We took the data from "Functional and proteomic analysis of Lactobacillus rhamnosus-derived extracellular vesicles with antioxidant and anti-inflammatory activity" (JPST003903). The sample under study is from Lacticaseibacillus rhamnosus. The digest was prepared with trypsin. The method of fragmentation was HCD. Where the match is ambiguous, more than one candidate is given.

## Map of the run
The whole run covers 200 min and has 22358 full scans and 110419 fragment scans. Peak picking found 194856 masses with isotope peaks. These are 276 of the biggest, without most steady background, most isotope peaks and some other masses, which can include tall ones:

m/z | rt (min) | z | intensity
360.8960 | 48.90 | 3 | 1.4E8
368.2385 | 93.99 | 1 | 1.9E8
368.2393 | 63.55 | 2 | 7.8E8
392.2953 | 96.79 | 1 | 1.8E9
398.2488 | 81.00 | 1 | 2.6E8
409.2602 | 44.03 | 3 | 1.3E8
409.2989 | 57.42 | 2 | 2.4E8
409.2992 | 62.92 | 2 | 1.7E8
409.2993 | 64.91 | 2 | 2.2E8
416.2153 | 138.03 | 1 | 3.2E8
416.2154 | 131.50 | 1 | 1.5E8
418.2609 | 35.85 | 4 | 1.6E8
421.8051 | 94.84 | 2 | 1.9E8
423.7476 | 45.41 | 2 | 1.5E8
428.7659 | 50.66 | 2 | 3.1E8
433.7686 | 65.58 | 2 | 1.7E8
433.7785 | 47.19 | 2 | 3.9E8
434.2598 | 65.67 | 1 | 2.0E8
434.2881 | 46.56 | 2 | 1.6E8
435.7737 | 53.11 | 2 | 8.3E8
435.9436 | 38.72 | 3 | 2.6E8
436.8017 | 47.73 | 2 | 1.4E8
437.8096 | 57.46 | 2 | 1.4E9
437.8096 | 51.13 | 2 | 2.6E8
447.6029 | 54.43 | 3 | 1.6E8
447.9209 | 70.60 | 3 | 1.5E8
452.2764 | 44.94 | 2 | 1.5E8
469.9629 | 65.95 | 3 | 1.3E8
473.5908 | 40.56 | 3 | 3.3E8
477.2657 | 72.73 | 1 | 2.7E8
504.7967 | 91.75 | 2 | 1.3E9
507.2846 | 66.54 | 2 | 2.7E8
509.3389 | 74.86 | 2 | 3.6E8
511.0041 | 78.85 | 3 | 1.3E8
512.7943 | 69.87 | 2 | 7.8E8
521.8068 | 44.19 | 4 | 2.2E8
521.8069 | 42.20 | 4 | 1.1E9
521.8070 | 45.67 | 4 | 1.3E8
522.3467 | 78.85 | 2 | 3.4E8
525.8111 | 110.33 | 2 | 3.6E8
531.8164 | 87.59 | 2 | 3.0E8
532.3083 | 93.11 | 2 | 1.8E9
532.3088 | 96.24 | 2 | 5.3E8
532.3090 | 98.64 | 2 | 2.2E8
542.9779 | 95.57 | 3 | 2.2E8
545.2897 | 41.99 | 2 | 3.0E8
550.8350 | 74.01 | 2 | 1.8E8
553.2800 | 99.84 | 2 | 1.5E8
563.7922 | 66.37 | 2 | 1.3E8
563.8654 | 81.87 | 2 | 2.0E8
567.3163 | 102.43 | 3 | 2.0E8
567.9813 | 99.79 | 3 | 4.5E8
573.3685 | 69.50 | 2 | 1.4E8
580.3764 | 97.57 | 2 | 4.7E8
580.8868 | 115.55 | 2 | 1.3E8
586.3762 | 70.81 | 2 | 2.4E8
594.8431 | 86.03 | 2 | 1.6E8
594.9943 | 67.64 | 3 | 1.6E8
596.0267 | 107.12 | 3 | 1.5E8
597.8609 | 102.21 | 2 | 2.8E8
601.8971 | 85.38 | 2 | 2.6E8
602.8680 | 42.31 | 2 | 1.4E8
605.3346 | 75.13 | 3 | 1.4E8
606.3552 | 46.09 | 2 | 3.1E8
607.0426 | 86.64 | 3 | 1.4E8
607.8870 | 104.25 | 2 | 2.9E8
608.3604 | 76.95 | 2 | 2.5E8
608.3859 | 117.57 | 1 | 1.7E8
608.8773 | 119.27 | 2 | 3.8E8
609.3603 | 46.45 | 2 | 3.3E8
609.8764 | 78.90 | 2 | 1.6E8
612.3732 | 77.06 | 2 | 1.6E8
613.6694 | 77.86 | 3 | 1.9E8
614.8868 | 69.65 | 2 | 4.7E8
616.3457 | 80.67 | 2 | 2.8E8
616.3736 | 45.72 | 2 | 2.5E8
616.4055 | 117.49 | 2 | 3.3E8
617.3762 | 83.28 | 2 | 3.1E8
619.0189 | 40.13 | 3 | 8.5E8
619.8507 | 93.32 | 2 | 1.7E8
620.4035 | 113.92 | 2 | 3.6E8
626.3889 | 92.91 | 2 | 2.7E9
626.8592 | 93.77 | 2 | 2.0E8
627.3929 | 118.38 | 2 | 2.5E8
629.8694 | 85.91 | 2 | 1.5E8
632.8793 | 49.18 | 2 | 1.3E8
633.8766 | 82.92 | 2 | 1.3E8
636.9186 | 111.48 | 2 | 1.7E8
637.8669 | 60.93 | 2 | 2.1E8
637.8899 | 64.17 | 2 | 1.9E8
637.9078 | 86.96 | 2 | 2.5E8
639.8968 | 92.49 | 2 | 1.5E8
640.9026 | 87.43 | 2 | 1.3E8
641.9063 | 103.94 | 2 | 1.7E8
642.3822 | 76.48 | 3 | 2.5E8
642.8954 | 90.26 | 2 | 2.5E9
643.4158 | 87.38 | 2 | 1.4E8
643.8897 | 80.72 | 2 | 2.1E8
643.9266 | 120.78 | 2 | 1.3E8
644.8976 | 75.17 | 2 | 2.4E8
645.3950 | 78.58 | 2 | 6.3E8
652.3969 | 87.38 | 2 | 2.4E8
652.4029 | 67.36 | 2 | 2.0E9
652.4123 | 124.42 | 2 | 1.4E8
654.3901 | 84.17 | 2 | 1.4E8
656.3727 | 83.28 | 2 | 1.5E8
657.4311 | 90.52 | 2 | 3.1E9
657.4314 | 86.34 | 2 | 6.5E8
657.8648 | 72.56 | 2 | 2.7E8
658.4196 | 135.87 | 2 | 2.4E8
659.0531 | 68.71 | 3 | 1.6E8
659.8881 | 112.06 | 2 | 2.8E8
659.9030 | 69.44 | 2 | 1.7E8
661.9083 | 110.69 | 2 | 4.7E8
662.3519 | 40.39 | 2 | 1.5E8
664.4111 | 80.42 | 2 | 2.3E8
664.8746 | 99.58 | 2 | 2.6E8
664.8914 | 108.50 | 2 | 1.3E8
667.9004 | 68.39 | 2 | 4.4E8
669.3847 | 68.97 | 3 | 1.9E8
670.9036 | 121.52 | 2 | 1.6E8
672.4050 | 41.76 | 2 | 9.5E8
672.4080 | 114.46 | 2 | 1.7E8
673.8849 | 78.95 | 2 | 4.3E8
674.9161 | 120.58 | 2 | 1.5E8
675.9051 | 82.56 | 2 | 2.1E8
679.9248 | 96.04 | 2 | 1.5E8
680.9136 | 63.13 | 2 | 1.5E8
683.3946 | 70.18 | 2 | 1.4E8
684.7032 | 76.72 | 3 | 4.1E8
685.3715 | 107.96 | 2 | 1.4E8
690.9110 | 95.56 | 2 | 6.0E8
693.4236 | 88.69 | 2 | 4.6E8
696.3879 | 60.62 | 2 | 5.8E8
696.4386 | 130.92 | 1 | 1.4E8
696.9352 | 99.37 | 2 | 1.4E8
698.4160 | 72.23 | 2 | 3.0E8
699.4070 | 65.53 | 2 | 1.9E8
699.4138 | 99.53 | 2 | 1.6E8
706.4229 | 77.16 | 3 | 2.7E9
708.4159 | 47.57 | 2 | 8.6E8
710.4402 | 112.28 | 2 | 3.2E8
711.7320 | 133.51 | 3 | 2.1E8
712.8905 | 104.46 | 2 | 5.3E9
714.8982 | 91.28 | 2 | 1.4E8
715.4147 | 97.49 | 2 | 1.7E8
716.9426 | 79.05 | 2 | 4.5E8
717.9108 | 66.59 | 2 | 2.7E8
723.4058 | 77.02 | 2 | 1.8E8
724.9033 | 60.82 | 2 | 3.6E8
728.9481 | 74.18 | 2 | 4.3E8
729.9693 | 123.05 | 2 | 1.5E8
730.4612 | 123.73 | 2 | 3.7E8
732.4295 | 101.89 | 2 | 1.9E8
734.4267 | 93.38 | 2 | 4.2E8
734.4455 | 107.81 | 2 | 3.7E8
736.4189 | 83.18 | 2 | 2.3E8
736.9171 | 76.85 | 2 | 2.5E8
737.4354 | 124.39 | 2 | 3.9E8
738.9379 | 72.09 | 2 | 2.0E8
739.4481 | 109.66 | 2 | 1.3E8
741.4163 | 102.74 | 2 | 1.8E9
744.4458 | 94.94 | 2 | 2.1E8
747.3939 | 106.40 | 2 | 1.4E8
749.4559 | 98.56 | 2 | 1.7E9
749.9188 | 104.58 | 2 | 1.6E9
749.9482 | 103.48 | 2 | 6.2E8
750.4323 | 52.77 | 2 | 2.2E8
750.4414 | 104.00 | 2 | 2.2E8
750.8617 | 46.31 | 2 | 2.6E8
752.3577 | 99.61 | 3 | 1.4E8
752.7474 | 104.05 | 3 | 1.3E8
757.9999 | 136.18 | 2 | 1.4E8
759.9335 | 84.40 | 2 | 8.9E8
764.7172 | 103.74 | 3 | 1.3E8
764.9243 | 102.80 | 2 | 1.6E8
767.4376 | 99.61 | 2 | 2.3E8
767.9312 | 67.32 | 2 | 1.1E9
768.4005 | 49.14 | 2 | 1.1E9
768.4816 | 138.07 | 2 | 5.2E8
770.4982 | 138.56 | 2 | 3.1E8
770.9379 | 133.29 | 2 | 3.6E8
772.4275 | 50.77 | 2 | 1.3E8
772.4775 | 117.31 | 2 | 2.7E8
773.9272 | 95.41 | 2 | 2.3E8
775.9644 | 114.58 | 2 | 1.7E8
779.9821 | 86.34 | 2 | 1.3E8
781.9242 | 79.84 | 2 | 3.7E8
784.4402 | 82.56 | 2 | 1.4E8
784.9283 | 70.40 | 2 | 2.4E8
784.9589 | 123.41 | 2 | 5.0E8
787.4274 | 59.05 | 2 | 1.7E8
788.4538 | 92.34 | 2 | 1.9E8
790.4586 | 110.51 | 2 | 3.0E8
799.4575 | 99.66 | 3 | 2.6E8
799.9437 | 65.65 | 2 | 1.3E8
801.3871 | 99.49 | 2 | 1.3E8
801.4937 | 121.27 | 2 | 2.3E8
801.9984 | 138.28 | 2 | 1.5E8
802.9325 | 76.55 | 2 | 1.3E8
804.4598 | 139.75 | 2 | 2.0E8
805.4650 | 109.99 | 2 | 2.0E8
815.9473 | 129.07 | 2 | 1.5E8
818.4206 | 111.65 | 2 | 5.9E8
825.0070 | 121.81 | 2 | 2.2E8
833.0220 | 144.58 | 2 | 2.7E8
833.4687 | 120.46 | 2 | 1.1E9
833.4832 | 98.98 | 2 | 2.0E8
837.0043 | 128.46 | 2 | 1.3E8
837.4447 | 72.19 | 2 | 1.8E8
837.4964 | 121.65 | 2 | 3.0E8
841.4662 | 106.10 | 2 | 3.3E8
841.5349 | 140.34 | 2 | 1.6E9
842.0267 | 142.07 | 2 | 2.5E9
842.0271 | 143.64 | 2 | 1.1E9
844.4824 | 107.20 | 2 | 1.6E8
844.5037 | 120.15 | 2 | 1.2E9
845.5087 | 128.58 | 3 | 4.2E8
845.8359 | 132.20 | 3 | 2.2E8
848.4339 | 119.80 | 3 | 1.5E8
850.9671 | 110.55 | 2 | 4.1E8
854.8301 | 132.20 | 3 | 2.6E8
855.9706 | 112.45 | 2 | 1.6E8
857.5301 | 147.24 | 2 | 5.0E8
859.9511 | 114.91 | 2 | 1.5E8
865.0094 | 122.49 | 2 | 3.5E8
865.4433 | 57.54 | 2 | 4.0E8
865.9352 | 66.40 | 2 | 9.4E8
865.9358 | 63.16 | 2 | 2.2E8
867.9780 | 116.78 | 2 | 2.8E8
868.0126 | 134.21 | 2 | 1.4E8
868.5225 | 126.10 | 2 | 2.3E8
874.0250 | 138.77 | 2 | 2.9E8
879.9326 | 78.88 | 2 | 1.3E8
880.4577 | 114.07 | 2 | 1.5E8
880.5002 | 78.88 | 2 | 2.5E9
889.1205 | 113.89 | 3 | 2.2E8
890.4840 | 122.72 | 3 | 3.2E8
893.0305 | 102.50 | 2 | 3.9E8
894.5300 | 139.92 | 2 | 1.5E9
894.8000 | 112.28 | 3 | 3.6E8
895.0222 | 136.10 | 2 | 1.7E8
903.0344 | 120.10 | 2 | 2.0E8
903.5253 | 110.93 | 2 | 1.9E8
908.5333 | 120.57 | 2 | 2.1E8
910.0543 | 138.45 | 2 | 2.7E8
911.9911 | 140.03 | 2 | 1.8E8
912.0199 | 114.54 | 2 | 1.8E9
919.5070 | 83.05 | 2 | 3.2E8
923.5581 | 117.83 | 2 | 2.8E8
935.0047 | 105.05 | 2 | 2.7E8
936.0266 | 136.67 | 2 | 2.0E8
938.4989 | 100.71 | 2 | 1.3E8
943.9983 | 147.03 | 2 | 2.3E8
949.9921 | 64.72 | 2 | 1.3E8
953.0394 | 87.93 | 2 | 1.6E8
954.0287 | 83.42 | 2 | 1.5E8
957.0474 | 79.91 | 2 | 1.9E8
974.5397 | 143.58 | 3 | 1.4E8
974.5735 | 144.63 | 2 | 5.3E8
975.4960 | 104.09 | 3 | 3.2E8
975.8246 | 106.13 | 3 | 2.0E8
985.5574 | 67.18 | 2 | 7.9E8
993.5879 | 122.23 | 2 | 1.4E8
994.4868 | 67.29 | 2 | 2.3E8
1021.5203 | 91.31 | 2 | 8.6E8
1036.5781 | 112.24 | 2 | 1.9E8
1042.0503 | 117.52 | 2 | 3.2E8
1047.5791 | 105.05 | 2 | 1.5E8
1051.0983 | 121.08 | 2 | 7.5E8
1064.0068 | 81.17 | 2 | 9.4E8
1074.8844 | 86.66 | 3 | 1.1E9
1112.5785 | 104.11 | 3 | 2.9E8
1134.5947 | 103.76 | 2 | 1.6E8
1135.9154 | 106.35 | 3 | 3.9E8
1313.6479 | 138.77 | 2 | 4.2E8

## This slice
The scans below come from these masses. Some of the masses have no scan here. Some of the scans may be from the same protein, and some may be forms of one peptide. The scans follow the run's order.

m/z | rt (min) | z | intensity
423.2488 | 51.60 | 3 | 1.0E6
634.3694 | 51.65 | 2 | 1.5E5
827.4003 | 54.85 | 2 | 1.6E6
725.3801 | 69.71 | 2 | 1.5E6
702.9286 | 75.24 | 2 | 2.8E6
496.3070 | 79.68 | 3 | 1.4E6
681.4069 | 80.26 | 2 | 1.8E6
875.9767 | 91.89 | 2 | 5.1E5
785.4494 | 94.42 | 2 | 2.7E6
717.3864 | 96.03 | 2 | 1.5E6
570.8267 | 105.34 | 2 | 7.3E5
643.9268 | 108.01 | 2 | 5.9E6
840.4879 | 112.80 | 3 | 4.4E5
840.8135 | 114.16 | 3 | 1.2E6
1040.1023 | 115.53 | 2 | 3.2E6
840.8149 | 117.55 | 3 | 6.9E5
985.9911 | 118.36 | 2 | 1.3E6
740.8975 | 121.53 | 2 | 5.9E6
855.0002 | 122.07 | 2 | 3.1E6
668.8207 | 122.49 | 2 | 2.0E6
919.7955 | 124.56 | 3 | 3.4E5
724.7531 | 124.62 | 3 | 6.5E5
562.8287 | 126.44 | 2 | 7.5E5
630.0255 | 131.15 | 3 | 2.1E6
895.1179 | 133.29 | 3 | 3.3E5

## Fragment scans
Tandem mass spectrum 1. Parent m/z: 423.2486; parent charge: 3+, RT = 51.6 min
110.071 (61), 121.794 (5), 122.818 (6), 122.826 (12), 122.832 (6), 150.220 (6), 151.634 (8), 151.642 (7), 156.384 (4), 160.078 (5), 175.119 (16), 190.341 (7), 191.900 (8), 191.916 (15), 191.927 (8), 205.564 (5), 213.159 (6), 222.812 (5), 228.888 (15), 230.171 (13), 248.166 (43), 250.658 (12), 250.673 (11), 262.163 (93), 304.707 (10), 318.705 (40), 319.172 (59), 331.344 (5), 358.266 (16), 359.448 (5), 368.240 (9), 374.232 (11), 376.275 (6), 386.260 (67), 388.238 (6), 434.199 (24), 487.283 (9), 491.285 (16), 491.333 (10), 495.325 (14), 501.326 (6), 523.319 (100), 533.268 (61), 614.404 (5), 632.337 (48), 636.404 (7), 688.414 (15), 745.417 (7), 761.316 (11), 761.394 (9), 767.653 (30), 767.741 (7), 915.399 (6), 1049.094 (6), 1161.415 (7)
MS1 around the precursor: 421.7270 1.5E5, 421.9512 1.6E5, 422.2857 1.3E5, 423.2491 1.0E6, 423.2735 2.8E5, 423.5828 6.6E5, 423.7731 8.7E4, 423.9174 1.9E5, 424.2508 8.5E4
Assigned peaks: 110.071: immonium H, 175.119: y_1, 213.159: int LV, 230.171: intact tag, 262.163: b_3(2+), 318.705: b_4(2+), 319.172: y_3, 358.266: a_2, 368.240: b_5(2+), 386.260: b_2, 434.199: y_4, 495.325: a_3, 523.319: b_3, 533.268: y_5, 632.337: y_6, 636.404: b_4, 745.417: y_7
Rank 1: [TMT6plex]-GVHLVVDGSR 99%
From: Alpha-glycerophosphate oxidase (glpO, Q8RPU8)

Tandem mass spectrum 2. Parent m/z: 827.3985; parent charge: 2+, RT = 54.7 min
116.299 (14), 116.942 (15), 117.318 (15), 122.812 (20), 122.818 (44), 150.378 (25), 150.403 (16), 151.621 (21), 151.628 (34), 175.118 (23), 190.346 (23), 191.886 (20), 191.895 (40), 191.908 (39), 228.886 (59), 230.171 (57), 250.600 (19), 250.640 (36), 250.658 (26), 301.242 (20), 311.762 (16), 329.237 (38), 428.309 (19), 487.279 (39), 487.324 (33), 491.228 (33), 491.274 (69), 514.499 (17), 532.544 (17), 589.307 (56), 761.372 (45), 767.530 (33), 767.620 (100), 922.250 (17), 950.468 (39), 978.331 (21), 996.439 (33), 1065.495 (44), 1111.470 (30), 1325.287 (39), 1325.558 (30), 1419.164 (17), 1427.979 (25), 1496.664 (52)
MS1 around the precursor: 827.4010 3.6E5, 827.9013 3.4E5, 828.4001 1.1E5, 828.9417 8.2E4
Assigned peaks: 175.118: y_1, 230.171: intact tag, 301.242: a_1, 329.237: b_1, 428.309: b_2, 589.307: y_5, 950.468: b_6, 996.439: y_8, 1065.495: b_7, 1111.470: y_9, 1325.558: y_11
Rank 1: [TMT6plex]-VVDDYEDNQATR 99%
From: Alpha-glycerophosphate oxidase (glpO, Q8RPU8)

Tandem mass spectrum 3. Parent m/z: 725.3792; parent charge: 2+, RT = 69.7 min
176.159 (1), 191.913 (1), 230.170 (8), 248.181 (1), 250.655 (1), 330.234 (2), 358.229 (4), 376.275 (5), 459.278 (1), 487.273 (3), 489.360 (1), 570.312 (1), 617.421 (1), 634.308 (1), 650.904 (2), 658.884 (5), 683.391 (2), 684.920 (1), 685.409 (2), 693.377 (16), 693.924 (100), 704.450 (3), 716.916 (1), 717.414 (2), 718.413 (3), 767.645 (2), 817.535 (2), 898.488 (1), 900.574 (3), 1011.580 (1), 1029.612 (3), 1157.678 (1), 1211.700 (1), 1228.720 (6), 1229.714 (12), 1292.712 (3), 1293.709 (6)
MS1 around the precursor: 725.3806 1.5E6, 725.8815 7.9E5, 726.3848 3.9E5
Assigned peaks: 230.170: intact tag
Rank 1: [TMT6plex]-EAAELGGLM[Oxidation]ASR 60%
From: Alpha-glycerophosphate oxidase (glpO, Q8RPU8), if the peptide is right

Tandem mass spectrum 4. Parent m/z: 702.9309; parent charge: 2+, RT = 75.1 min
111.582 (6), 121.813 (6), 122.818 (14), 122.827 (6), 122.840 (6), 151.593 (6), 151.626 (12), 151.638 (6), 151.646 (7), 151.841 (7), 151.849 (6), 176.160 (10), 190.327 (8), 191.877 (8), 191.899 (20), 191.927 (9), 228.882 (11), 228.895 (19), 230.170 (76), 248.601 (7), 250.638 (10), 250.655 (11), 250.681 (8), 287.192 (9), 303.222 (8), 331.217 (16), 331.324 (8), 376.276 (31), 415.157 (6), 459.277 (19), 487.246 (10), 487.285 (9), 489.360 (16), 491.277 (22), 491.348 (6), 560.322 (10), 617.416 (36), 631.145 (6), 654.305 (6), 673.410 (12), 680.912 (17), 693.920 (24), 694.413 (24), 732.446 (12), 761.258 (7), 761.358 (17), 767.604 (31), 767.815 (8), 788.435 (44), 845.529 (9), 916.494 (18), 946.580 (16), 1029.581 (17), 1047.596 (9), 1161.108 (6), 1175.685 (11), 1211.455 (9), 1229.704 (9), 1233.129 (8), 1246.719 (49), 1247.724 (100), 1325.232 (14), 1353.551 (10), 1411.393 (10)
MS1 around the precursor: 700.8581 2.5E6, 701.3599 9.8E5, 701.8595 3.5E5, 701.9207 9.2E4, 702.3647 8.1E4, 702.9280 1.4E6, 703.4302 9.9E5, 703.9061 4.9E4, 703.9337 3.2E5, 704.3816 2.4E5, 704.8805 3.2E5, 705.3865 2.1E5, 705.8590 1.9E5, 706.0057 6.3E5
Assigned peaks: 230.170: intact tag, 303.222: a_1, 331.217: b_1, 376.276: y_1, 459.277: b_2, 489.360: y_2, 560.322: b_3, 617.416: y_3, 673.410: b_4, 693.920: precursor-18(2+), 694.413: precursor-17(2+), 732.446: y_4, 788.435: b_5, 845.529: y_5, 916.494: b_6, 946.580: y_6, 1029.581: b_7
Rank 1: [TMT6plex]-TQTIDQLK[TMT6plex] 99%
From: Alpha-glycerophosphate oxidase (glpO, Q8RPU8)

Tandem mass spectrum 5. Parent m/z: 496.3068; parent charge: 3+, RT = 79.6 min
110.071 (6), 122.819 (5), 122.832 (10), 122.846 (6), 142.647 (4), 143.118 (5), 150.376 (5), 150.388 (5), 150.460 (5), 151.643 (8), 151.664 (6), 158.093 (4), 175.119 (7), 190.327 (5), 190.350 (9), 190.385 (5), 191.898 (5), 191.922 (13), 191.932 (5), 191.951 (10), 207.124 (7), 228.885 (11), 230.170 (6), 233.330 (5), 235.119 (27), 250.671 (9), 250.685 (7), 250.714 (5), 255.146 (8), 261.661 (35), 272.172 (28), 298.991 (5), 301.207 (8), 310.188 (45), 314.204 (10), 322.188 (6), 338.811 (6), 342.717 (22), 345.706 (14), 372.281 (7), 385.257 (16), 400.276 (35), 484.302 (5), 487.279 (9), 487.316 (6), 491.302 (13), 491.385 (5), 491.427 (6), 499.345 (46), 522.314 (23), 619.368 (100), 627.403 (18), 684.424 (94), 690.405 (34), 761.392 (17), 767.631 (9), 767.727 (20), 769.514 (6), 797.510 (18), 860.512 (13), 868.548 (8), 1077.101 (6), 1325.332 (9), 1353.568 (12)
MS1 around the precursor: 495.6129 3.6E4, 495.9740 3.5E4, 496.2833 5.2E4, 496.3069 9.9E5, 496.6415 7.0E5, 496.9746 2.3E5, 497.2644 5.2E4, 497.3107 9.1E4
Assigned peaks: 110.071: immonium H, 158.093: y_1-17, 175.119: y_1, 207.124: int PH-28, 230.170: intact tag, 235.119: int PH, 255.146: y_2-17, 261.661: y_4(2+), 272.172: y_2, 301.207: b_1, 310.188: y_5(2+), 345.706: y_6(2+), 372.281: a_2, 385.257: y_3, 400.276: b_2, 499.345: b_3, 522.314: y_4, 619.368: y_5, 627.403: b_4, 684.424: b_5, 690.405: y_6, 769.514: a_6, 797.510: b_6, 860.512: y_8, 868.548: b_7
Rank 1: [TMT6plex]-AVVQGIAPHIPR 99%
From: Alpha-glycerophosphate oxidase (glpO, Q8RPU8)

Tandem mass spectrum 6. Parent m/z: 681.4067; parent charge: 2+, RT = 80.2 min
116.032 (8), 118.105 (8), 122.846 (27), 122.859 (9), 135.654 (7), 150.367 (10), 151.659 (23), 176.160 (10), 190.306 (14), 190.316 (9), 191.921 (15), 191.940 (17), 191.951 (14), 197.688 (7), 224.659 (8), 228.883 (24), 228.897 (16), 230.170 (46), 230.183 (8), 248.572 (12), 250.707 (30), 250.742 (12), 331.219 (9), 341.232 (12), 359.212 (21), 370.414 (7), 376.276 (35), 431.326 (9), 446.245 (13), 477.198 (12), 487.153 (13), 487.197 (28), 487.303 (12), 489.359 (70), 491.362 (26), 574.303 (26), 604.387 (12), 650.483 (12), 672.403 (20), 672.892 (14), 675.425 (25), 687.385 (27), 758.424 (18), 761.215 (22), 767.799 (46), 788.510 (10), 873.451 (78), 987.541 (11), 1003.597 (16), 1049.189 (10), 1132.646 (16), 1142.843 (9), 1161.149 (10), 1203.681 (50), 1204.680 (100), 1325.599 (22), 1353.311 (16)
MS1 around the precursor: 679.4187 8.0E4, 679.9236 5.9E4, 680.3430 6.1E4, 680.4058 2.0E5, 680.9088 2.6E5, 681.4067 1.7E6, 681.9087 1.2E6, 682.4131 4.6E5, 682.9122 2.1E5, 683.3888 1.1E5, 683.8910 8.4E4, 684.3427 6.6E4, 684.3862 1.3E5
Assigned peaks: 230.170: intact tag, 331.219: a_1, 359.212: b_1, 376.276: y_1, 446.245: b_2, 489.359: y_2, 574.303: b_3, 604.387: y_3, 672.403: precursor-18(2+), 672.892: precursor-17(2+), 675.425: y_4, 687.385: b_4, 758.424: b_5, 788.510: y_5, 873.451: b_6, 1003.597: y_7
Rank 1: [TMT6plex]-ESQLADLK[TMT6plex] 99%
From: Alpha-glycerophosphate oxidase (glpO, Q8RPU8)

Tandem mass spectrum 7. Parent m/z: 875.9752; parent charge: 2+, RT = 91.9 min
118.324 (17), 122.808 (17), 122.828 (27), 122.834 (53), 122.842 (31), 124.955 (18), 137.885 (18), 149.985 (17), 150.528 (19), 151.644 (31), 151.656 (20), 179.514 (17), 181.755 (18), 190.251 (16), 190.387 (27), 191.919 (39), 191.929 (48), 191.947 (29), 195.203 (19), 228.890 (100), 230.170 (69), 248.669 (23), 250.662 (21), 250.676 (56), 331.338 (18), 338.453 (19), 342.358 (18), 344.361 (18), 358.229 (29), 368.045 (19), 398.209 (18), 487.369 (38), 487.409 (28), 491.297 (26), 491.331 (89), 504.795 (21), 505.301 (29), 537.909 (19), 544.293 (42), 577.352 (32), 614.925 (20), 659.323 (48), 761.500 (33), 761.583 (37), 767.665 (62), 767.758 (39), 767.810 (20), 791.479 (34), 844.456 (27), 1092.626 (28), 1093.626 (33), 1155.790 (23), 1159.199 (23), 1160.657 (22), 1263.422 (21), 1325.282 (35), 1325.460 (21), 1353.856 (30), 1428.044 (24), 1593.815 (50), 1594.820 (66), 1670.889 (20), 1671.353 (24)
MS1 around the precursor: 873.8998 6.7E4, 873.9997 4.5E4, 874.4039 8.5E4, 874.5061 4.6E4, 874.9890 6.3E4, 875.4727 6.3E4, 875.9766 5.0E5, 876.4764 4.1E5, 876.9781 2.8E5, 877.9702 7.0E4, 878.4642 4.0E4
Assigned peaks: 230.170: intact tag, 358.229: b_1, 544.293: b_3, 577.352: y_4, 659.323: b_4, 791.479: y_6, 1092.626: y_9, 1093.626: y_9 isotope
Rank 1: [TMT6plex]-QADDGMITLSGGK[TMT6plex] 90%
From: Alpha-glycerophosphate oxidase (glpO, Q8RPU8)

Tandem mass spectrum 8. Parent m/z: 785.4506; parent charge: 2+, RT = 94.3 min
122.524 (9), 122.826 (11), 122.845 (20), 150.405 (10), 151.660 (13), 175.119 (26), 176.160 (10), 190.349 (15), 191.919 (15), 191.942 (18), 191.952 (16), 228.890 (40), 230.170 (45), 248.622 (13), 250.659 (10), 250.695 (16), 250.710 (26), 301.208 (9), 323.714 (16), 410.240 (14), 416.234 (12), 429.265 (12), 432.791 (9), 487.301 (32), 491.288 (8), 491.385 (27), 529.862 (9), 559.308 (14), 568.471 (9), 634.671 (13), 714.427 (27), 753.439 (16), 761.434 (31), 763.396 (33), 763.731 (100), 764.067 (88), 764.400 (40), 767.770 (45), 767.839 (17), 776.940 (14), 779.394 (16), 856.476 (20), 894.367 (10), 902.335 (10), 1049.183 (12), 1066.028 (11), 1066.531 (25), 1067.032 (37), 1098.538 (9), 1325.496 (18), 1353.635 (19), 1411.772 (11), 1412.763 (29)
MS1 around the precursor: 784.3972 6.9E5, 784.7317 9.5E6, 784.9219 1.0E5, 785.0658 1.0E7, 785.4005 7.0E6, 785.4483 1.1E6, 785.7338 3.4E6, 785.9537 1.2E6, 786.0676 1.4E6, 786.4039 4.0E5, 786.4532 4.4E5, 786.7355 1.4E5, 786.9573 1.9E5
Assigned peaks: 175.119: y_1, 230.170: intact tag, 301.208: b_1, 429.265: b_2, 487.301: y_4, 714.427: y_6, 776.940: precursor-17(2+), 856.476: b_6
Rank 1: [TMT6plex]-AQQLADLNQAIR 70%
From: Alpha-glycerophosphate oxidase (glpO, Q8RPU8), if the peptide is right

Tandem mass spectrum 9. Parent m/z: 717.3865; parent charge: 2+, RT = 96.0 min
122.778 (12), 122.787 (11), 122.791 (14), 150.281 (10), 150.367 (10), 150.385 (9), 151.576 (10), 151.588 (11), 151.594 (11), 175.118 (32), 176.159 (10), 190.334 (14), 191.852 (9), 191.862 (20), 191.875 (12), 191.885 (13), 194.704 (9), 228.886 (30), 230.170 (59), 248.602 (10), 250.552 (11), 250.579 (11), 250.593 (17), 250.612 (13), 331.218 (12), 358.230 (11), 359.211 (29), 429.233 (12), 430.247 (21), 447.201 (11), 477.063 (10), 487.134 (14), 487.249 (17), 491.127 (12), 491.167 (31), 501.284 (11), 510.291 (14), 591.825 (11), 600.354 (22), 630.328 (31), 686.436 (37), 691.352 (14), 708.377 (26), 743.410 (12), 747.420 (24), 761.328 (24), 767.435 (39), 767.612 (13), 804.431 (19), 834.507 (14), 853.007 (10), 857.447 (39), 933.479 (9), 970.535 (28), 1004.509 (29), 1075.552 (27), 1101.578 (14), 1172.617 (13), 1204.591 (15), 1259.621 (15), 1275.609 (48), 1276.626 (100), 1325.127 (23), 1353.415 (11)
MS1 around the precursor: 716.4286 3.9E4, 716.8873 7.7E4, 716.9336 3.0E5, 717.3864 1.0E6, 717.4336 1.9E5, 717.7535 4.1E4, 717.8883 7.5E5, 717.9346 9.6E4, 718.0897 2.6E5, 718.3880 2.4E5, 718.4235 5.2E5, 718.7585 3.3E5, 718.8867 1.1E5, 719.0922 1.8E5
Assigned peaks: 175.118: y_1, 230.170: intact tag, 331.218: a_1, 359.211: b_1, 430.247: b_2, 447.201: y_4-17, 501.284: b_3, 630.328: b_4, 691.352: y_7, 708.377: precursor-18(2+), 743.410: b_5, 804.431: y_8, 857.447: b_7, 933.479: y_9, 970.535: b_8, 1004.509: y_10, 1075.552: y_11, 1101.578: b_9, 1172.617: b_10
Rank 1: [TMT6plex]-EAAELGGLMASR 99%
From: Alpha-glycerophosphate oxidase (glpO, Q8RPU8)

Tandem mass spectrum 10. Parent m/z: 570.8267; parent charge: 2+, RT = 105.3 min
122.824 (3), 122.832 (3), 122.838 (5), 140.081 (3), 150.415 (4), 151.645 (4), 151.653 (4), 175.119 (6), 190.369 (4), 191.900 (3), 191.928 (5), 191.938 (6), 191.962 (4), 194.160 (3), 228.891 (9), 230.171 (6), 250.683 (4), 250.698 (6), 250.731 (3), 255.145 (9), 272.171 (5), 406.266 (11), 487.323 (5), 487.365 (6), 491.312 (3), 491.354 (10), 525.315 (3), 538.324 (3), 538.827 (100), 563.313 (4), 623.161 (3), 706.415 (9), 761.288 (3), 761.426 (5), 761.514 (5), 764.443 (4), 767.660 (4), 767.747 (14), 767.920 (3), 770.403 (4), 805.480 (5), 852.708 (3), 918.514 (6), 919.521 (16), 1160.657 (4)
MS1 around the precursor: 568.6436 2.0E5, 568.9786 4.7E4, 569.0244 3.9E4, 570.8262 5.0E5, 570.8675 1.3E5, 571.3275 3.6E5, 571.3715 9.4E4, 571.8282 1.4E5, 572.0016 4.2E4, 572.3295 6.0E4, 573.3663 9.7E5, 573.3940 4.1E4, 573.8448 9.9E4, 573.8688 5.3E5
Assigned peaks: 175.119: y_1, 230.171: intact tag, 255.145: y_2-17, 272.171: y_2, 538.827: precursor-64(2+), 706.415: b_4-64, 764.443: y_6, 770.403: b_4, 805.480: b_5-64
Rank 1: [TMT6plex]-M[Oxidation]FFVVPR 90%
From: Alpha-glycerophosphate oxidase (glpO, Q8RPU8)

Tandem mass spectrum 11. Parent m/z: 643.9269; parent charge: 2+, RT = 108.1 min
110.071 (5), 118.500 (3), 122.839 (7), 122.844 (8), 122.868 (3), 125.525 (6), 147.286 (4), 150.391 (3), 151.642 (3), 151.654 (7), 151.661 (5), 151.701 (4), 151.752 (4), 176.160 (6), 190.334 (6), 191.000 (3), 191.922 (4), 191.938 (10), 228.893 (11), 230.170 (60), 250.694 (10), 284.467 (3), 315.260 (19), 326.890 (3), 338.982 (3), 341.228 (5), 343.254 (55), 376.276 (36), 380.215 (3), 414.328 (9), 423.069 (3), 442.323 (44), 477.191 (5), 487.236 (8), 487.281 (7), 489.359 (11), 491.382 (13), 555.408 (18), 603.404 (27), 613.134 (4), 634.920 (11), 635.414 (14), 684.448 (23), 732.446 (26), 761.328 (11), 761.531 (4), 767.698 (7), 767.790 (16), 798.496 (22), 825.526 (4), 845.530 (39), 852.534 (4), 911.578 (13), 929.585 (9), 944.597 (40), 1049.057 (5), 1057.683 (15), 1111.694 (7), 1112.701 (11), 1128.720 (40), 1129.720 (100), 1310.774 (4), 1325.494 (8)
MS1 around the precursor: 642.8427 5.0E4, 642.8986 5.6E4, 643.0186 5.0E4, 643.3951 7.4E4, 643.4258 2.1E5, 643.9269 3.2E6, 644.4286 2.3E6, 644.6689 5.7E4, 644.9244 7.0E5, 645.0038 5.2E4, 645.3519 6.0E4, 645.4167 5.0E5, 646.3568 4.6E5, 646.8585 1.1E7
Assigned peaks: 230.170: intact tag, 315.260: a_1, 343.254: b_1, 376.276: y_1, 414.328: a_2, 442.323: b_2, 489.359: y_2, 555.408: b_3, 603.404: y_3, 634.920: precursor-18(2+), 635.414: precursor-17(2+), 684.448: b_4, 732.446: y_4, 798.496: b_5, 845.530: y_5, 911.578: b_6, 944.597: y_6
Rank 1: [TMT6plex]-LVIENIK[TMT6plex] 99%
From: Alpha-glycerophosphate oxidase (glpO, Q8RPU8)

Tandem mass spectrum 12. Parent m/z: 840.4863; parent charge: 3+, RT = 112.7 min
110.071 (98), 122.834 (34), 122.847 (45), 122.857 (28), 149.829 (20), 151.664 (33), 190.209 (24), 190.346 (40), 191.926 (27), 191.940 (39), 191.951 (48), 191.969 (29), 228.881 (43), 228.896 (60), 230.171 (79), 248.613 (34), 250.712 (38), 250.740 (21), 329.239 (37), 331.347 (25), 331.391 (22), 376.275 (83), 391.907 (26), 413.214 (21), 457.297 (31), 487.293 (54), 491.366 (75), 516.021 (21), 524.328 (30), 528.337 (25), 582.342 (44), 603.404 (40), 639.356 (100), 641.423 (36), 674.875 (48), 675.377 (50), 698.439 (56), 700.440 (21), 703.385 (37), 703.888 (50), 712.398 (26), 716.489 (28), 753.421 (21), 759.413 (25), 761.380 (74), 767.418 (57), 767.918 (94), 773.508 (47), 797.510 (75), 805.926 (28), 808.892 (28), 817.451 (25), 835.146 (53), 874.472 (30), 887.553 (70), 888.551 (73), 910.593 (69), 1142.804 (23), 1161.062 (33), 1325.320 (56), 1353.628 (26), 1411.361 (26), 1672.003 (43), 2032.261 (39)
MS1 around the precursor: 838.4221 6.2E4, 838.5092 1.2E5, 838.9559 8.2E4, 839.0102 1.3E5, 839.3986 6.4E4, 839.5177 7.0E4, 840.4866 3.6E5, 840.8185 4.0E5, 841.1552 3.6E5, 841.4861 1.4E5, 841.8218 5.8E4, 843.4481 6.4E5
Assigned peaks: 110.071: immonium H, 230.171: intact tag, 329.239: b_1, 376.275: y_1, 413.214: int NGLQ, 457.297: b_2, 524.328: b_8(2+), 528.337: b_3, 603.404: y_3, 639.356: b_10(2+), 641.423: b_4, 674.875: b_11(2+), 675.377: b_11(2+) isotope, 698.439: b_5, 703.385: b_12(2+), 703.888: b_12(2+) isotope, 716.489: y_4, 767.418: b_13(2+), 767.918: b_13(2+) isotope, 773.508: y_5, 797.510: b_6, 887.553: y_6, 888.551: y_6 isotope, 910.593: b_7
Rank 1: [TMT6plex]-VQAIGVLHDDAGQVNGLQVK[TMT6plex] 99%
From: Alpha-glycerophosphate oxidase (glpO, Q8RPU8)

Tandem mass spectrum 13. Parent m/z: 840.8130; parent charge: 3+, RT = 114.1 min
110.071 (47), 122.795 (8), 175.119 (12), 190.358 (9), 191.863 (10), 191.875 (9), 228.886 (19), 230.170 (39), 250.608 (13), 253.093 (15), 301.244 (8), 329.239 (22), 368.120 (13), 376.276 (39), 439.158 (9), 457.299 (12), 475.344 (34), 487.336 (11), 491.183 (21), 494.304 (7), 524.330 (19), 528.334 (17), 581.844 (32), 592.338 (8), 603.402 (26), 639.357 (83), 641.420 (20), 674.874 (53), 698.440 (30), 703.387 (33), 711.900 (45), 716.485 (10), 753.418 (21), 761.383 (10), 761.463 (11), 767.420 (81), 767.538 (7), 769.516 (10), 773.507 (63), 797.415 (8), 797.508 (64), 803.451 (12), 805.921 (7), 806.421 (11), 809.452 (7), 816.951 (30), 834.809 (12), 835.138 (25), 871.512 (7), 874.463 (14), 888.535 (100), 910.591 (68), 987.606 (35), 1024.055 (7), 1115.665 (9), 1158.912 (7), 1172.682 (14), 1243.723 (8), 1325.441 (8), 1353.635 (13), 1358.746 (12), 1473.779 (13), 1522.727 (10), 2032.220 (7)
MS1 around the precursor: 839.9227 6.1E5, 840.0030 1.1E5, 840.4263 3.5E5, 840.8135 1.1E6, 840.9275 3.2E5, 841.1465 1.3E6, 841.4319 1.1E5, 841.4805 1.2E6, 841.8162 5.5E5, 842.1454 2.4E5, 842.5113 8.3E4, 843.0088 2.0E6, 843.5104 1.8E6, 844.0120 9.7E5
Relative to scan 12, the neutral mass is about 0.98 Da heavier. The peaks in common include scan 12's b_10(2+), b_11(2+), b_12(2+), b_13(2+), y_1, y_3, y_4 and y_5. Moved by the same mass: scan 12's y_6 to 888.535.
Assigned peaks: 110.071: immonium H, 230.170: intact tag, 253.093: int HD, 301.244: a_1, 329.239: b_1, 368.120: int HDD, 376.276: y_1, 439.158: int HDDA, 457.299: b_2, 475.344: y_2, 494.304: y_7(2+), 524.330: b_8(2+), 528.334: b_3, 581.844: b_9(2+), 603.402: y_3, 639.357: b_10(2+), 641.420: b_4, 674.874: b_11(2+), 698.440: b_5, 703.387: b_12(2+), 716.485: y_4, 767.420: b_13(2+), 769.516: a_6, 773.507: y_5, 797.415: y_13-17(2+), 797.508: b_6, 805.921: y_13(2+), 806.421: y_13(2+) isotope, 816.951: b_14(2+), 834.809: precursor-18(3+), 835.138: precursor-17(3+), 871.512: y_6-17, 874.463: b_15(2+), 888.535: y_6, 910.591: b_7, 987.606: y_7, 1024.055: y_18-17(2+), 1115.665: y_8, 1172.682: y_9, 1243.723: y_10, 1358.746: y_11, 1473.779: y_12
Rank 1: [TMT6plex]-VQAIGVLHDDAGQVN[Deamidated]GLQVK[TMT6plex] 99%
From: Alpha-glycerophosphate oxidase (glpO, Q8RPU8)

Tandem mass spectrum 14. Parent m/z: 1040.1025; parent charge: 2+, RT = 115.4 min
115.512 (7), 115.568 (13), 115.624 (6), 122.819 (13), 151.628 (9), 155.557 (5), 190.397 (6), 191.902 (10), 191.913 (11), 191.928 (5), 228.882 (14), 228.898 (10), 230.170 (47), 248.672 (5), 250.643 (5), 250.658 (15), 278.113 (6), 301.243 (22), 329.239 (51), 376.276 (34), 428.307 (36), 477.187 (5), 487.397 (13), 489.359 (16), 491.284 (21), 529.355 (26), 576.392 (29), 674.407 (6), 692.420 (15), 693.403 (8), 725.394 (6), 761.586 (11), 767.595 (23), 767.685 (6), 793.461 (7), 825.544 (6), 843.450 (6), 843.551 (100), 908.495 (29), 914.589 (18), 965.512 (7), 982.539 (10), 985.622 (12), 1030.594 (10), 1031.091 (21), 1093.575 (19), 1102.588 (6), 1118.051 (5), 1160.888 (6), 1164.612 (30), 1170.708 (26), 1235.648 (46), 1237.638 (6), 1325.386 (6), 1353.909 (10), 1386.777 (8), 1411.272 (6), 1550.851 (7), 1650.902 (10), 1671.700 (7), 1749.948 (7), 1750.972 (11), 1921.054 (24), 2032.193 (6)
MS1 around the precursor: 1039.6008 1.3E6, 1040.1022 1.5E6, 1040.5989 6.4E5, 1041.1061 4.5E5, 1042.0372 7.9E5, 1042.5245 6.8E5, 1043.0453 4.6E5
Assigned peaks: 230.170: intact tag, 301.243: a_1, 329.239: b_1, 376.276: y_1, 428.307: b_2, 489.359: y_2, 529.355: b_3, 576.392: y_3, 674.407: b_4-18, 692.420: b_4, 793.461: b_5, 825.544: y_6-18, 843.551: y_6, 908.495: b_6, 914.589: y_7, 965.512: b_7, 985.622: y_8, 1030.594: precursor-18(2+), 1031.091: precursor-17(2+), 1093.575: b_8, 1164.612: b_9, 1170.708: y_10, 1235.648: b_10, 1386.777: y_12, 1650.902: y_14, 1749.948: y_15
Rank 1: [TMT6plex]-VVTYTDGQAAPGLSLK[TMT6plex] via the M+1 peak 99%
From: Alpha-glycerophosphate oxidase (glpO, Q8RPU8)

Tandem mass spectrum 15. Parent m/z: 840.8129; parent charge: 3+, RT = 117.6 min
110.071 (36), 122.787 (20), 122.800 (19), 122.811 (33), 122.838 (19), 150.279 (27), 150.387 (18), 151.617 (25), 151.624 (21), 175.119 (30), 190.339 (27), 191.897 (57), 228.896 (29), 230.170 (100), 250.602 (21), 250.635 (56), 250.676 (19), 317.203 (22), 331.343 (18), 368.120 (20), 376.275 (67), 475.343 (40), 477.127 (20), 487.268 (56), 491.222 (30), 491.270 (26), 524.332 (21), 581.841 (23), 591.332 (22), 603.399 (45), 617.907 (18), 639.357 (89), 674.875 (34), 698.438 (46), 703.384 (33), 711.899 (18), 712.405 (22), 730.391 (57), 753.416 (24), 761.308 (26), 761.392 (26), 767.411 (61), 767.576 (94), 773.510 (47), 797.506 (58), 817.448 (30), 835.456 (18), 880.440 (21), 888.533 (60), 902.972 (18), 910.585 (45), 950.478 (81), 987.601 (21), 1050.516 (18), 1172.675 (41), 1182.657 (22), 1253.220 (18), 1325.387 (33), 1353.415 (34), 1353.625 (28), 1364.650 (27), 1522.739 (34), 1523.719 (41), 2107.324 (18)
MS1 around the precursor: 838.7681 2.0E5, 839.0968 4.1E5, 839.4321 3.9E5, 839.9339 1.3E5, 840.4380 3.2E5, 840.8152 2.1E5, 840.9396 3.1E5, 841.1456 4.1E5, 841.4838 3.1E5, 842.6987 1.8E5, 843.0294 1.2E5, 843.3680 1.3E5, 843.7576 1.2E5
The same precursor as scan 13, but 3 min later. Shared peaks include that scan's b_13(2+), y_1, y_2, y_3, y_5, y_6, y_7 and y_9.
Assigned peaks: 110.071: immonium H, 230.170: intact tag, 368.120: int HDD, 376.275: y_1, 475.343: y_2, 524.332: b_8(2+), 581.841: b_9(2+), 603.399: y_3, 639.357: b_10(2+), 674.875: b_11(2+), 698.438: b_5, 703.384: b_12(2+), 767.411: b_13(2+), 773.510: y_5, 797.506: b_6, 888.533: y_6, 902.972: b_16(2+), 910.585: b_7, 987.601: y_7, 1172.675: y_9
Rank 1: [TMT6plex]-VQAIGVLHDDAGQVN[Deamidated]GLQVK[TMT6plex] 99%
From: Alpha-glycerophosphate oxidase (glpO, Q8RPU8)

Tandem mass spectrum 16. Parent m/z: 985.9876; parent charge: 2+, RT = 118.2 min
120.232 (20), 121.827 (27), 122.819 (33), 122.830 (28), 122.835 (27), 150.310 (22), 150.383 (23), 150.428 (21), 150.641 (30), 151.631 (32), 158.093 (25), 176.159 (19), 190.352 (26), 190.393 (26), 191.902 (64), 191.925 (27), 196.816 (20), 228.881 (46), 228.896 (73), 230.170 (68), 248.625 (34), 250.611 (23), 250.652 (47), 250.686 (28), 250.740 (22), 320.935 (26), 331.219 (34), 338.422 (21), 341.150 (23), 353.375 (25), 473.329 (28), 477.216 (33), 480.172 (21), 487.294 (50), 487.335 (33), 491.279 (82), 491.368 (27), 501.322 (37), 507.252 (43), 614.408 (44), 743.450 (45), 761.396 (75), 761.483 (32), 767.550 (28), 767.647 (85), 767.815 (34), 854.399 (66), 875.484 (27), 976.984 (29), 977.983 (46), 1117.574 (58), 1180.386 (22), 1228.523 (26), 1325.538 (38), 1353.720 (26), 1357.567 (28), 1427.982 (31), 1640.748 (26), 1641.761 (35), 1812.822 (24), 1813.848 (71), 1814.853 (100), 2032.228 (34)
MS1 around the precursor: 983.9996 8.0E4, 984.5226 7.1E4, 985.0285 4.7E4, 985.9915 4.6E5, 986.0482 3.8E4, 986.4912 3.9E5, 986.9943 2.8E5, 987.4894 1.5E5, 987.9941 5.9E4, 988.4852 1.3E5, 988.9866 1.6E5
Assigned peaks: 158.093: y_1-17, 230.170: intact tag, 331.219: b_1, 473.329: a_3, 501.322: b_3, 507.252: y_5, 614.408: b_4, 743.450: b_5, 854.399: y_8, 976.984: precursor-18(2+), 1117.574: b_8, 1228.523: y_11, 1357.567: y_12, 1640.748: y_15, 1641.761: y_15 isotope
Rank 1: [TMT6plex]-TGLIEMQDFAEGTSSR 90%
From: Alpha-glycerophosphate oxidase (glpO, Q8RPU8)

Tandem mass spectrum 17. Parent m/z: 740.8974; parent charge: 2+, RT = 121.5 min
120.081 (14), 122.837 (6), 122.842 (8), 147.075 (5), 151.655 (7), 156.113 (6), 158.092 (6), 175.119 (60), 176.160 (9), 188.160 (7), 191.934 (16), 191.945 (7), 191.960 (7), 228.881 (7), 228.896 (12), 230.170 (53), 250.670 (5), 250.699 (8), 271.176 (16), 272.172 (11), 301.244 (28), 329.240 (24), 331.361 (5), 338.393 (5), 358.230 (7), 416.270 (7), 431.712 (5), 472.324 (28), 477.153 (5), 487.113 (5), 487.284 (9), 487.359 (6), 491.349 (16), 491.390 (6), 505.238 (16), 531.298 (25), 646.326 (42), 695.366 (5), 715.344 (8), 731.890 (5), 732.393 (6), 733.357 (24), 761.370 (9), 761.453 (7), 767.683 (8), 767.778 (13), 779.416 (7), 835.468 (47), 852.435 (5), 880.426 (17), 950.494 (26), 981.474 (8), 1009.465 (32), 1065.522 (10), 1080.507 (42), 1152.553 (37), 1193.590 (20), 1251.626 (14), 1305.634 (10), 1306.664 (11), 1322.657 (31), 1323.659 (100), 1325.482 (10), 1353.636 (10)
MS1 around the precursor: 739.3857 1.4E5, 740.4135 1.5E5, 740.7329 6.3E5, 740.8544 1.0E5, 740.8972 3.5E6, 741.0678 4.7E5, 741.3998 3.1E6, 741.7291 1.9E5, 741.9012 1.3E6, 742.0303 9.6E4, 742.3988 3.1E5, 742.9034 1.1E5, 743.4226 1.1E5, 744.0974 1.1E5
Assigned peaks: 120.081: immonium F, 158.092: y_1-17, 175.119: y_1, 230.170: intact tag, 271.176: y_2-17, 301.244: a_1, 329.240: b_1, 416.270: b_2, 472.324: y_4, 531.298: b_3, 646.326: b_4, 715.344: b_5-18, 731.890: precursor-18(2+), 732.393: precursor-18(2+) isotope, 733.357: b_5, 835.468: y_7, 852.435: a_6, 880.426: b_6, 950.494: y_8, 981.474: a_7, 1009.465: b_7, 1065.522: y_9, 1080.507: b_8, 1152.553: y_10, 1193.590: b_9, 1306.664: b_10
Rank 1: [TMT6plex]-VSDDSFEALIR 99%
From: Alpha-glycerophosphate oxidase (glpO, Q8RPU8)

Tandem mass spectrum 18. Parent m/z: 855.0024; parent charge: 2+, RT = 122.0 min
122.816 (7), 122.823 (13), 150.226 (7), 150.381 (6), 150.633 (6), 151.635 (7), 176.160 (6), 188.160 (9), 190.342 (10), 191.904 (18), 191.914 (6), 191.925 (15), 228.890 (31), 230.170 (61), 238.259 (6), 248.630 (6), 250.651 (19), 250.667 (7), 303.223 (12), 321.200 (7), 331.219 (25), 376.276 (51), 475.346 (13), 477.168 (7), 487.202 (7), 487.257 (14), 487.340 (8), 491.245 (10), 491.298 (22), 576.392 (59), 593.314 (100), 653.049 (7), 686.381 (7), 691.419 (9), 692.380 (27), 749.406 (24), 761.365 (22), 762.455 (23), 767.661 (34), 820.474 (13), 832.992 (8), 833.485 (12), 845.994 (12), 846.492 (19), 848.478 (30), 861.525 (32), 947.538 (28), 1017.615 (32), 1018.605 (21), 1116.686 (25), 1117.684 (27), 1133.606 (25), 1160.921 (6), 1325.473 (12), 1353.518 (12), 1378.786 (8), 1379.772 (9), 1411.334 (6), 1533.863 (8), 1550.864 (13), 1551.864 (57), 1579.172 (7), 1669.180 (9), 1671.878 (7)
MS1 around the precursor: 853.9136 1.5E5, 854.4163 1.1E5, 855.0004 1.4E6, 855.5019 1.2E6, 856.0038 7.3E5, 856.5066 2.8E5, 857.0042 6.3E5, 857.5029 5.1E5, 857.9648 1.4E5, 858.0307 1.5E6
Assigned peaks: 230.170: intact tag, 303.223: a_1, 331.219: b_1, 376.276: y_1, 475.346: y_2, 576.392: y_3, 593.314: b_3, 691.419: y_4, 692.380: b_4, 749.406: b_5, 762.455: y_5, 820.474: a_6, 845.994: precursor-18(2+), 846.492: precursor-17(2+), 848.478: b_6, 861.525: y_6, 947.538: b_7, 1017.615: y_8, 1116.686: y_9, 1117.684: y_9 isotope, 1133.606: b_9, 1378.786: y_11
Rank 1: [TMT6plex]-TFDVGVVADTVK[TMT6plex] 99%
From: Alpha-glycerophosphate oxidase (glpO, Q8RPU8)

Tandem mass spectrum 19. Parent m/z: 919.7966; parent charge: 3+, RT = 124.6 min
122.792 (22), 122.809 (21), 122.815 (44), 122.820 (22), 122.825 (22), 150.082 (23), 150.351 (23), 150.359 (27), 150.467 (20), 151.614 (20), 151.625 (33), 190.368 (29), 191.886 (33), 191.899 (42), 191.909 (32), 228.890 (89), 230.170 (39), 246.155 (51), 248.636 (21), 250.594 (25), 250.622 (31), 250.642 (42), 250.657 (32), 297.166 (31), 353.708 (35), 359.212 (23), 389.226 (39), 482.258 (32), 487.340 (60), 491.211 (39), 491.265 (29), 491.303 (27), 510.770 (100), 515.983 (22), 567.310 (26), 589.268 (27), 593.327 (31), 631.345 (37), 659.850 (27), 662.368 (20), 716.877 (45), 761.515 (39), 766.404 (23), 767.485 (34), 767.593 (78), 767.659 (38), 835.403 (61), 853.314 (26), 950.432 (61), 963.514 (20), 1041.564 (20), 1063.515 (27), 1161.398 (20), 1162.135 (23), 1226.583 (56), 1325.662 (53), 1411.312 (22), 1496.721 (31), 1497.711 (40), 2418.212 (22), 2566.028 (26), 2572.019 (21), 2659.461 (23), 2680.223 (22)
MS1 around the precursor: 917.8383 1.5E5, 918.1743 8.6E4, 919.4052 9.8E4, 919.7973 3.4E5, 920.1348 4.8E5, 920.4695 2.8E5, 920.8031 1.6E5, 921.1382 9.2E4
Assigned peaks: 230.170: intact tag, 246.155: y_2, 297.166: b_3(2+), 353.708: b_4(2+), 359.212: b_1, 389.226: b_5(2+), 482.258: b_7(2+), 510.770: b_8(2+), 567.310: b_9(2+), 589.268: y_5, 593.327: b_3, 631.345: b_10(2+), 659.850: b_11(2+), 716.877: b_13(2+), 766.404: b_14(2+), 835.403: y_7, 950.432: y_8, 963.514: b_7, 1063.515: y_9, 1226.583: y_10, 1325.662: y_11, 1496.721: y_14
Rank 1: [TMT6plex]-EPHLAADGLQGGGVYLDFVNNDAR 99%
From: Alpha-glycerophosphate oxidase (glpO, Q8RPU8)

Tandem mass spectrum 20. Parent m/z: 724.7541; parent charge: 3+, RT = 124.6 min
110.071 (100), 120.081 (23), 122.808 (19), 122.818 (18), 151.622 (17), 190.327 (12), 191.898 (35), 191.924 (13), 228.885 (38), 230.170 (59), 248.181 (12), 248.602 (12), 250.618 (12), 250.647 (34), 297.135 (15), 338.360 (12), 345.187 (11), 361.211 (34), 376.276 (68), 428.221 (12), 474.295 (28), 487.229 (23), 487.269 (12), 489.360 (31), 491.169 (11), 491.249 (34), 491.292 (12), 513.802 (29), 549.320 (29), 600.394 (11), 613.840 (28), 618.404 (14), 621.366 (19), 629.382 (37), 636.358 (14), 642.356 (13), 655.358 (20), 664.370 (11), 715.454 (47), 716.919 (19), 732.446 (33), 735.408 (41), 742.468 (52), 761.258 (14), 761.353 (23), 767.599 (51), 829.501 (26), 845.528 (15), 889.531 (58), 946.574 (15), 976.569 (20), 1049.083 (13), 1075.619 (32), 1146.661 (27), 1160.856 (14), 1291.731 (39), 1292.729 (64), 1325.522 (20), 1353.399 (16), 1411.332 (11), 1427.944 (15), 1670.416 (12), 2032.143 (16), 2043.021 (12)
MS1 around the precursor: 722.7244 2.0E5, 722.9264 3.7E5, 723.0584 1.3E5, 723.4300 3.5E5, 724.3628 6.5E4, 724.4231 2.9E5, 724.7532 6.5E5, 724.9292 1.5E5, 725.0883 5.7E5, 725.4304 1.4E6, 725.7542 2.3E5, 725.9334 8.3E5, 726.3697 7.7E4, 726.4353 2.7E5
Assigned peaks: 110.071: immonium H, 120.081: immonium F, 230.170: intact tag, 376.276: y_1, 489.360: y_2, 513.802: b_7(2+), 549.320: b_8(2+), 600.394: y_3-18, 613.840: b_9(2+), 618.404: y_3, 629.382: b_4, 642.356: y_9(2+), 655.358: b_10-18(2+), 664.370: b_10(2+), 732.446: y_4, 742.468: b_5, 845.528: y_5, 889.531: b_6, 946.574: y_6, 1075.619: y_7, 1146.661: y_8
Rank 1: [TMT6plex]-TNAILFHAETLNELK[TMT6plex] 99%
From: Alpha-glycerophosphate oxidase (glpO, Q8RPU8)

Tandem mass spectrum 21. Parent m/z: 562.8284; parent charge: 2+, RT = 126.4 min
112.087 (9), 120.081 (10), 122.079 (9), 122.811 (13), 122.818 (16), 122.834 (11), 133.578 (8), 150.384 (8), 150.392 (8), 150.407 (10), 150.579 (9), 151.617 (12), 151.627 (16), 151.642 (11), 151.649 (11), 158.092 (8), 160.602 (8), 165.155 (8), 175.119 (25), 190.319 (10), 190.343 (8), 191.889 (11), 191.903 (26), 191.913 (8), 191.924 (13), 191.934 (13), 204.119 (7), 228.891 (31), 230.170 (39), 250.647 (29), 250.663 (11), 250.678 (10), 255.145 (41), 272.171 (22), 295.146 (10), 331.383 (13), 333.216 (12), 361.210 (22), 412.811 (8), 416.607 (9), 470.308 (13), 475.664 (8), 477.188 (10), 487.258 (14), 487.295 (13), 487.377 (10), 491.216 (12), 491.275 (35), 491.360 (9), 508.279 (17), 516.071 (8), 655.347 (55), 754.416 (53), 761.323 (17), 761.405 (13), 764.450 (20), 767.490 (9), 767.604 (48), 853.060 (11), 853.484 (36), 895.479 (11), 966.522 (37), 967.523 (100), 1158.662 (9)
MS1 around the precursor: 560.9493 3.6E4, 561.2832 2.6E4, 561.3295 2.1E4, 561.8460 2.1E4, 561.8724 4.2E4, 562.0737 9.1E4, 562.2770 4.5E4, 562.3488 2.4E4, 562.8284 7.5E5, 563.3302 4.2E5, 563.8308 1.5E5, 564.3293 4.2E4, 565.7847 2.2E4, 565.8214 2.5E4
Compared with scan 10, the neutral mass is about 16.00 Da lighter. Recurring here: scan 10's y_1, y_2 and y_6. Shifted by that mass: scan 10's b_4 to 754.416.
Assigned peaks: 112.087: immonium R-17, 120.081: immonium F, 158.092: y_1-17, 175.119: y_1, 230.170: intact tag, 255.145: y_2-17, 272.171: y_2, 333.216: a_1, 361.210: b_1, 470.308: y_4, 508.279: b_2, 655.347: b_3, 754.416: b_4, 764.450: y_6, 853.484: b_5
Rank 1: [TMT6plex]-MFFVVPR 99%
From: Alpha-glycerophosphate oxidase (glpO, Q8RPU8)

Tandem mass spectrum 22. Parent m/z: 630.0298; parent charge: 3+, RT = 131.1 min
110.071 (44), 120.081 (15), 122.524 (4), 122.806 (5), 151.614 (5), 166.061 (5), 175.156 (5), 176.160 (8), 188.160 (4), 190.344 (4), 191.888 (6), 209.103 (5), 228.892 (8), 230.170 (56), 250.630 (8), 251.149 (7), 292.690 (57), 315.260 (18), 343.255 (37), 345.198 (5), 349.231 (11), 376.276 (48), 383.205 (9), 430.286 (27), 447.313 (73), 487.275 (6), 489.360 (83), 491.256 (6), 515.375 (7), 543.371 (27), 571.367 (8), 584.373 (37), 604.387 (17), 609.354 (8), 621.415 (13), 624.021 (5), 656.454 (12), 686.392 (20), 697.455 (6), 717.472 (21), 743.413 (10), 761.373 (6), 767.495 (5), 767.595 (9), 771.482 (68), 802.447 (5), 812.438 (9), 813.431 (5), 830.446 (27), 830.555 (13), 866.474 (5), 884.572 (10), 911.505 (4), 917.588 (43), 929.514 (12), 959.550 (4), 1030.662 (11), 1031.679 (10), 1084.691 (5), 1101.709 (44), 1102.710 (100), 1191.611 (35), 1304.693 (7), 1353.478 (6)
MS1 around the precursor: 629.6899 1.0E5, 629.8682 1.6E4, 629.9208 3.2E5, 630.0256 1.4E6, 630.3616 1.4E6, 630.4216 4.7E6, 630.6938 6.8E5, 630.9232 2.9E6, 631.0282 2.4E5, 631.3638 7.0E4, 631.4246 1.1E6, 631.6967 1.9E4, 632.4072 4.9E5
Assigned peaks: 110.071: immonium H, 120.081: immonium F, 209.103: int HA, 230.170: intact tag, 251.149: int IH, 292.690: y_3(2+), 345.198: b_1, 349.231: y_4(2+), 376.276: y_1, 430.286: a_2, 447.313: y_2, 543.371: a_3, 571.367: b_3, 584.373: y_3, 624.021: precursor-18(3+), 686.392: b_4, 697.455: y_4, 743.413: b_5, 802.447: a_6, 812.438: b_6-18, 830.446: b_6, 911.505: b_7-18, 929.514: b_7, 959.550: y_6, 1191.611: b_9, 1304.693: b_10
Rank 1: [TMT6plex]-DLLDGSVFDIHAK[TMT6plex] 90%
From: Alpha-glycerophosphate oxidase (glpO, Q8RPU8)
Probably co-isolated: [TMT6plex]-LSIIDLK[TMT6plex]/2 at m/z 630.42, with 489.360: y_2, 604.387: y_3, 656.454: b_4, 717.472: y_4, 771.482: b_5, 830.555: y_5, 917.588: y_6

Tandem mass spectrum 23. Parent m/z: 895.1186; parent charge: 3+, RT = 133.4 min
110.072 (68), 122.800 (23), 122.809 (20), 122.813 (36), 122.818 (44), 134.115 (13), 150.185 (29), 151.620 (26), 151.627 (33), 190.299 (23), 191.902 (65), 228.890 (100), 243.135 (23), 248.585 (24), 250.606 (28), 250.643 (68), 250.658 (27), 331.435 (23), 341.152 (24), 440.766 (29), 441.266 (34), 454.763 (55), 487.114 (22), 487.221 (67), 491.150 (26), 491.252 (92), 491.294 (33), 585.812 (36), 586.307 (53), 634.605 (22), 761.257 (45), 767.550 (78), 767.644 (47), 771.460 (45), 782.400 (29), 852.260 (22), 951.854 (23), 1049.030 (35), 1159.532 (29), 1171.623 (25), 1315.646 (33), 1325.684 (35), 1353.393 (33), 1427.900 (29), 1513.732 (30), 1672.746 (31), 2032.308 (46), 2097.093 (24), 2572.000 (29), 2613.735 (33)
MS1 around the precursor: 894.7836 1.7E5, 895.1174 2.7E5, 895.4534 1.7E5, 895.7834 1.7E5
Assigned peaks: 110.072: immonium H, 454.763: b_7(2+), 585.812: b_9(2+), 586.307: y_4, 771.460: b_6, 1049.030: b_18(2+)
Rank 1: [TMT6plex]-LQVSGGHFDPTNVDDTIAFYTR via the M+1 peak 55%
From: Alpha-glycerophosphate oxidase (glpO, Q8RPU8), if the peptide is right

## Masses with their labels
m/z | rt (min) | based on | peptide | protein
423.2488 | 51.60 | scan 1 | [TMT6plex]-GVHLVVDGSR | glpO
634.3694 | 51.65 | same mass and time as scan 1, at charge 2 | [TMT6plex]-GVHLVVDGSR | glpO
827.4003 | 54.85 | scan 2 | [TMT6plex]-VVDDYEDNQATR | glpO
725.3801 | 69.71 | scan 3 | [TMT6plex]-EAAELGGLM[Oxidation]ASR (uncertain) | glpO, if the peptide is right
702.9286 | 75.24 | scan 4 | [TMT6plex]-TQTIDQLK[TMT6plex] | glpO
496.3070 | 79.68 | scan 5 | [TMT6plex]-AVVQGIAPHIPR | glpO
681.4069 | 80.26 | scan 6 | [TMT6plex]-ESQLADLK[TMT6plex] | glpO
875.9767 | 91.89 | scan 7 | [TMT6plex]-QADDGMITLSGGK[TMT6plex] | glpO
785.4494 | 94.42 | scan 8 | [TMT6plex]-AQQLADLNQAIR (uncertain) | glpO, if the peptide is right
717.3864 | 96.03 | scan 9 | [TMT6plex]-EAAELGGLMASR | glpO
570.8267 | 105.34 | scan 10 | [TMT6plex]-M[Oxidation]FFVVPR | glpO
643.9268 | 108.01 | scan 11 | [TMT6plex]-LVIENIK[TMT6plex] | glpO
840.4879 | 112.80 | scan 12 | [TMT6plex]-VQAIGVLHDDAGQVNGLQVK[TMT6plex] | glpO
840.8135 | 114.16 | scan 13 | [TMT6plex]-VQAIGVLHDDAGQVN[Deamidated]GLQVK[TMT6plex] | glpO
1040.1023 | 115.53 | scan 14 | [TMT6plex]-VVTYTDGQAAPGLSLK[TMT6plex] via the M+1 peak | glpO
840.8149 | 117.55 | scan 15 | [TMT6plex]-VQAIGVLHDDAGQVN[Deamidated]GLQVK[TMT6plex] | glpO
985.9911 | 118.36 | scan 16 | [TMT6plex]-TGLIEMQDFAEGTSSR | glpO
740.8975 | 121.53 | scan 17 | [TMT6plex]-VSDDSFEALIR | glpO
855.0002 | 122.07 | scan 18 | [TMT6plex]-TFDVGVVADTVK[TMT6plex] | glpO
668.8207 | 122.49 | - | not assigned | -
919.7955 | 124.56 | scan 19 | [TMT6plex]-EPHLAADGLQGGGVYLDFVNNDAR | glpO
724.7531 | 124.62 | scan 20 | [TMT6plex]-TNAILFHAETLNELK[TMT6plex] | glpO
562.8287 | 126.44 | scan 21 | [TMT6plex]-MFFVVPR | glpO
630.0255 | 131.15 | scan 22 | [TMT6plex]-DLLDGSVFDIHAK[TMT6plex] | glpO
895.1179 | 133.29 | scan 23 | [TMT6plex]-LQVSGGHFDPTNVDDTIAFYTR via the M+1 peak (uncertain) | glpO, if the peptide is right

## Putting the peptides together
- Scans 1, 2, 4, 5, 6, 7, 9, 10, 11, 12, 13, 14, 15, 16, 17, 18, 19, 20, 21 and 22: 17 peptides of Alpha-glycerophosphate oxidase (glpO, Q8RPU8). These scans cover residues 9-16, 45-60, 74-85, 88-99, 152-227, 258-267, 285-291, 368-390, 422-434, 516-531, 556-570 and 601-608 of its 617 residues. Scans 3, 8 and 23 may belong here too.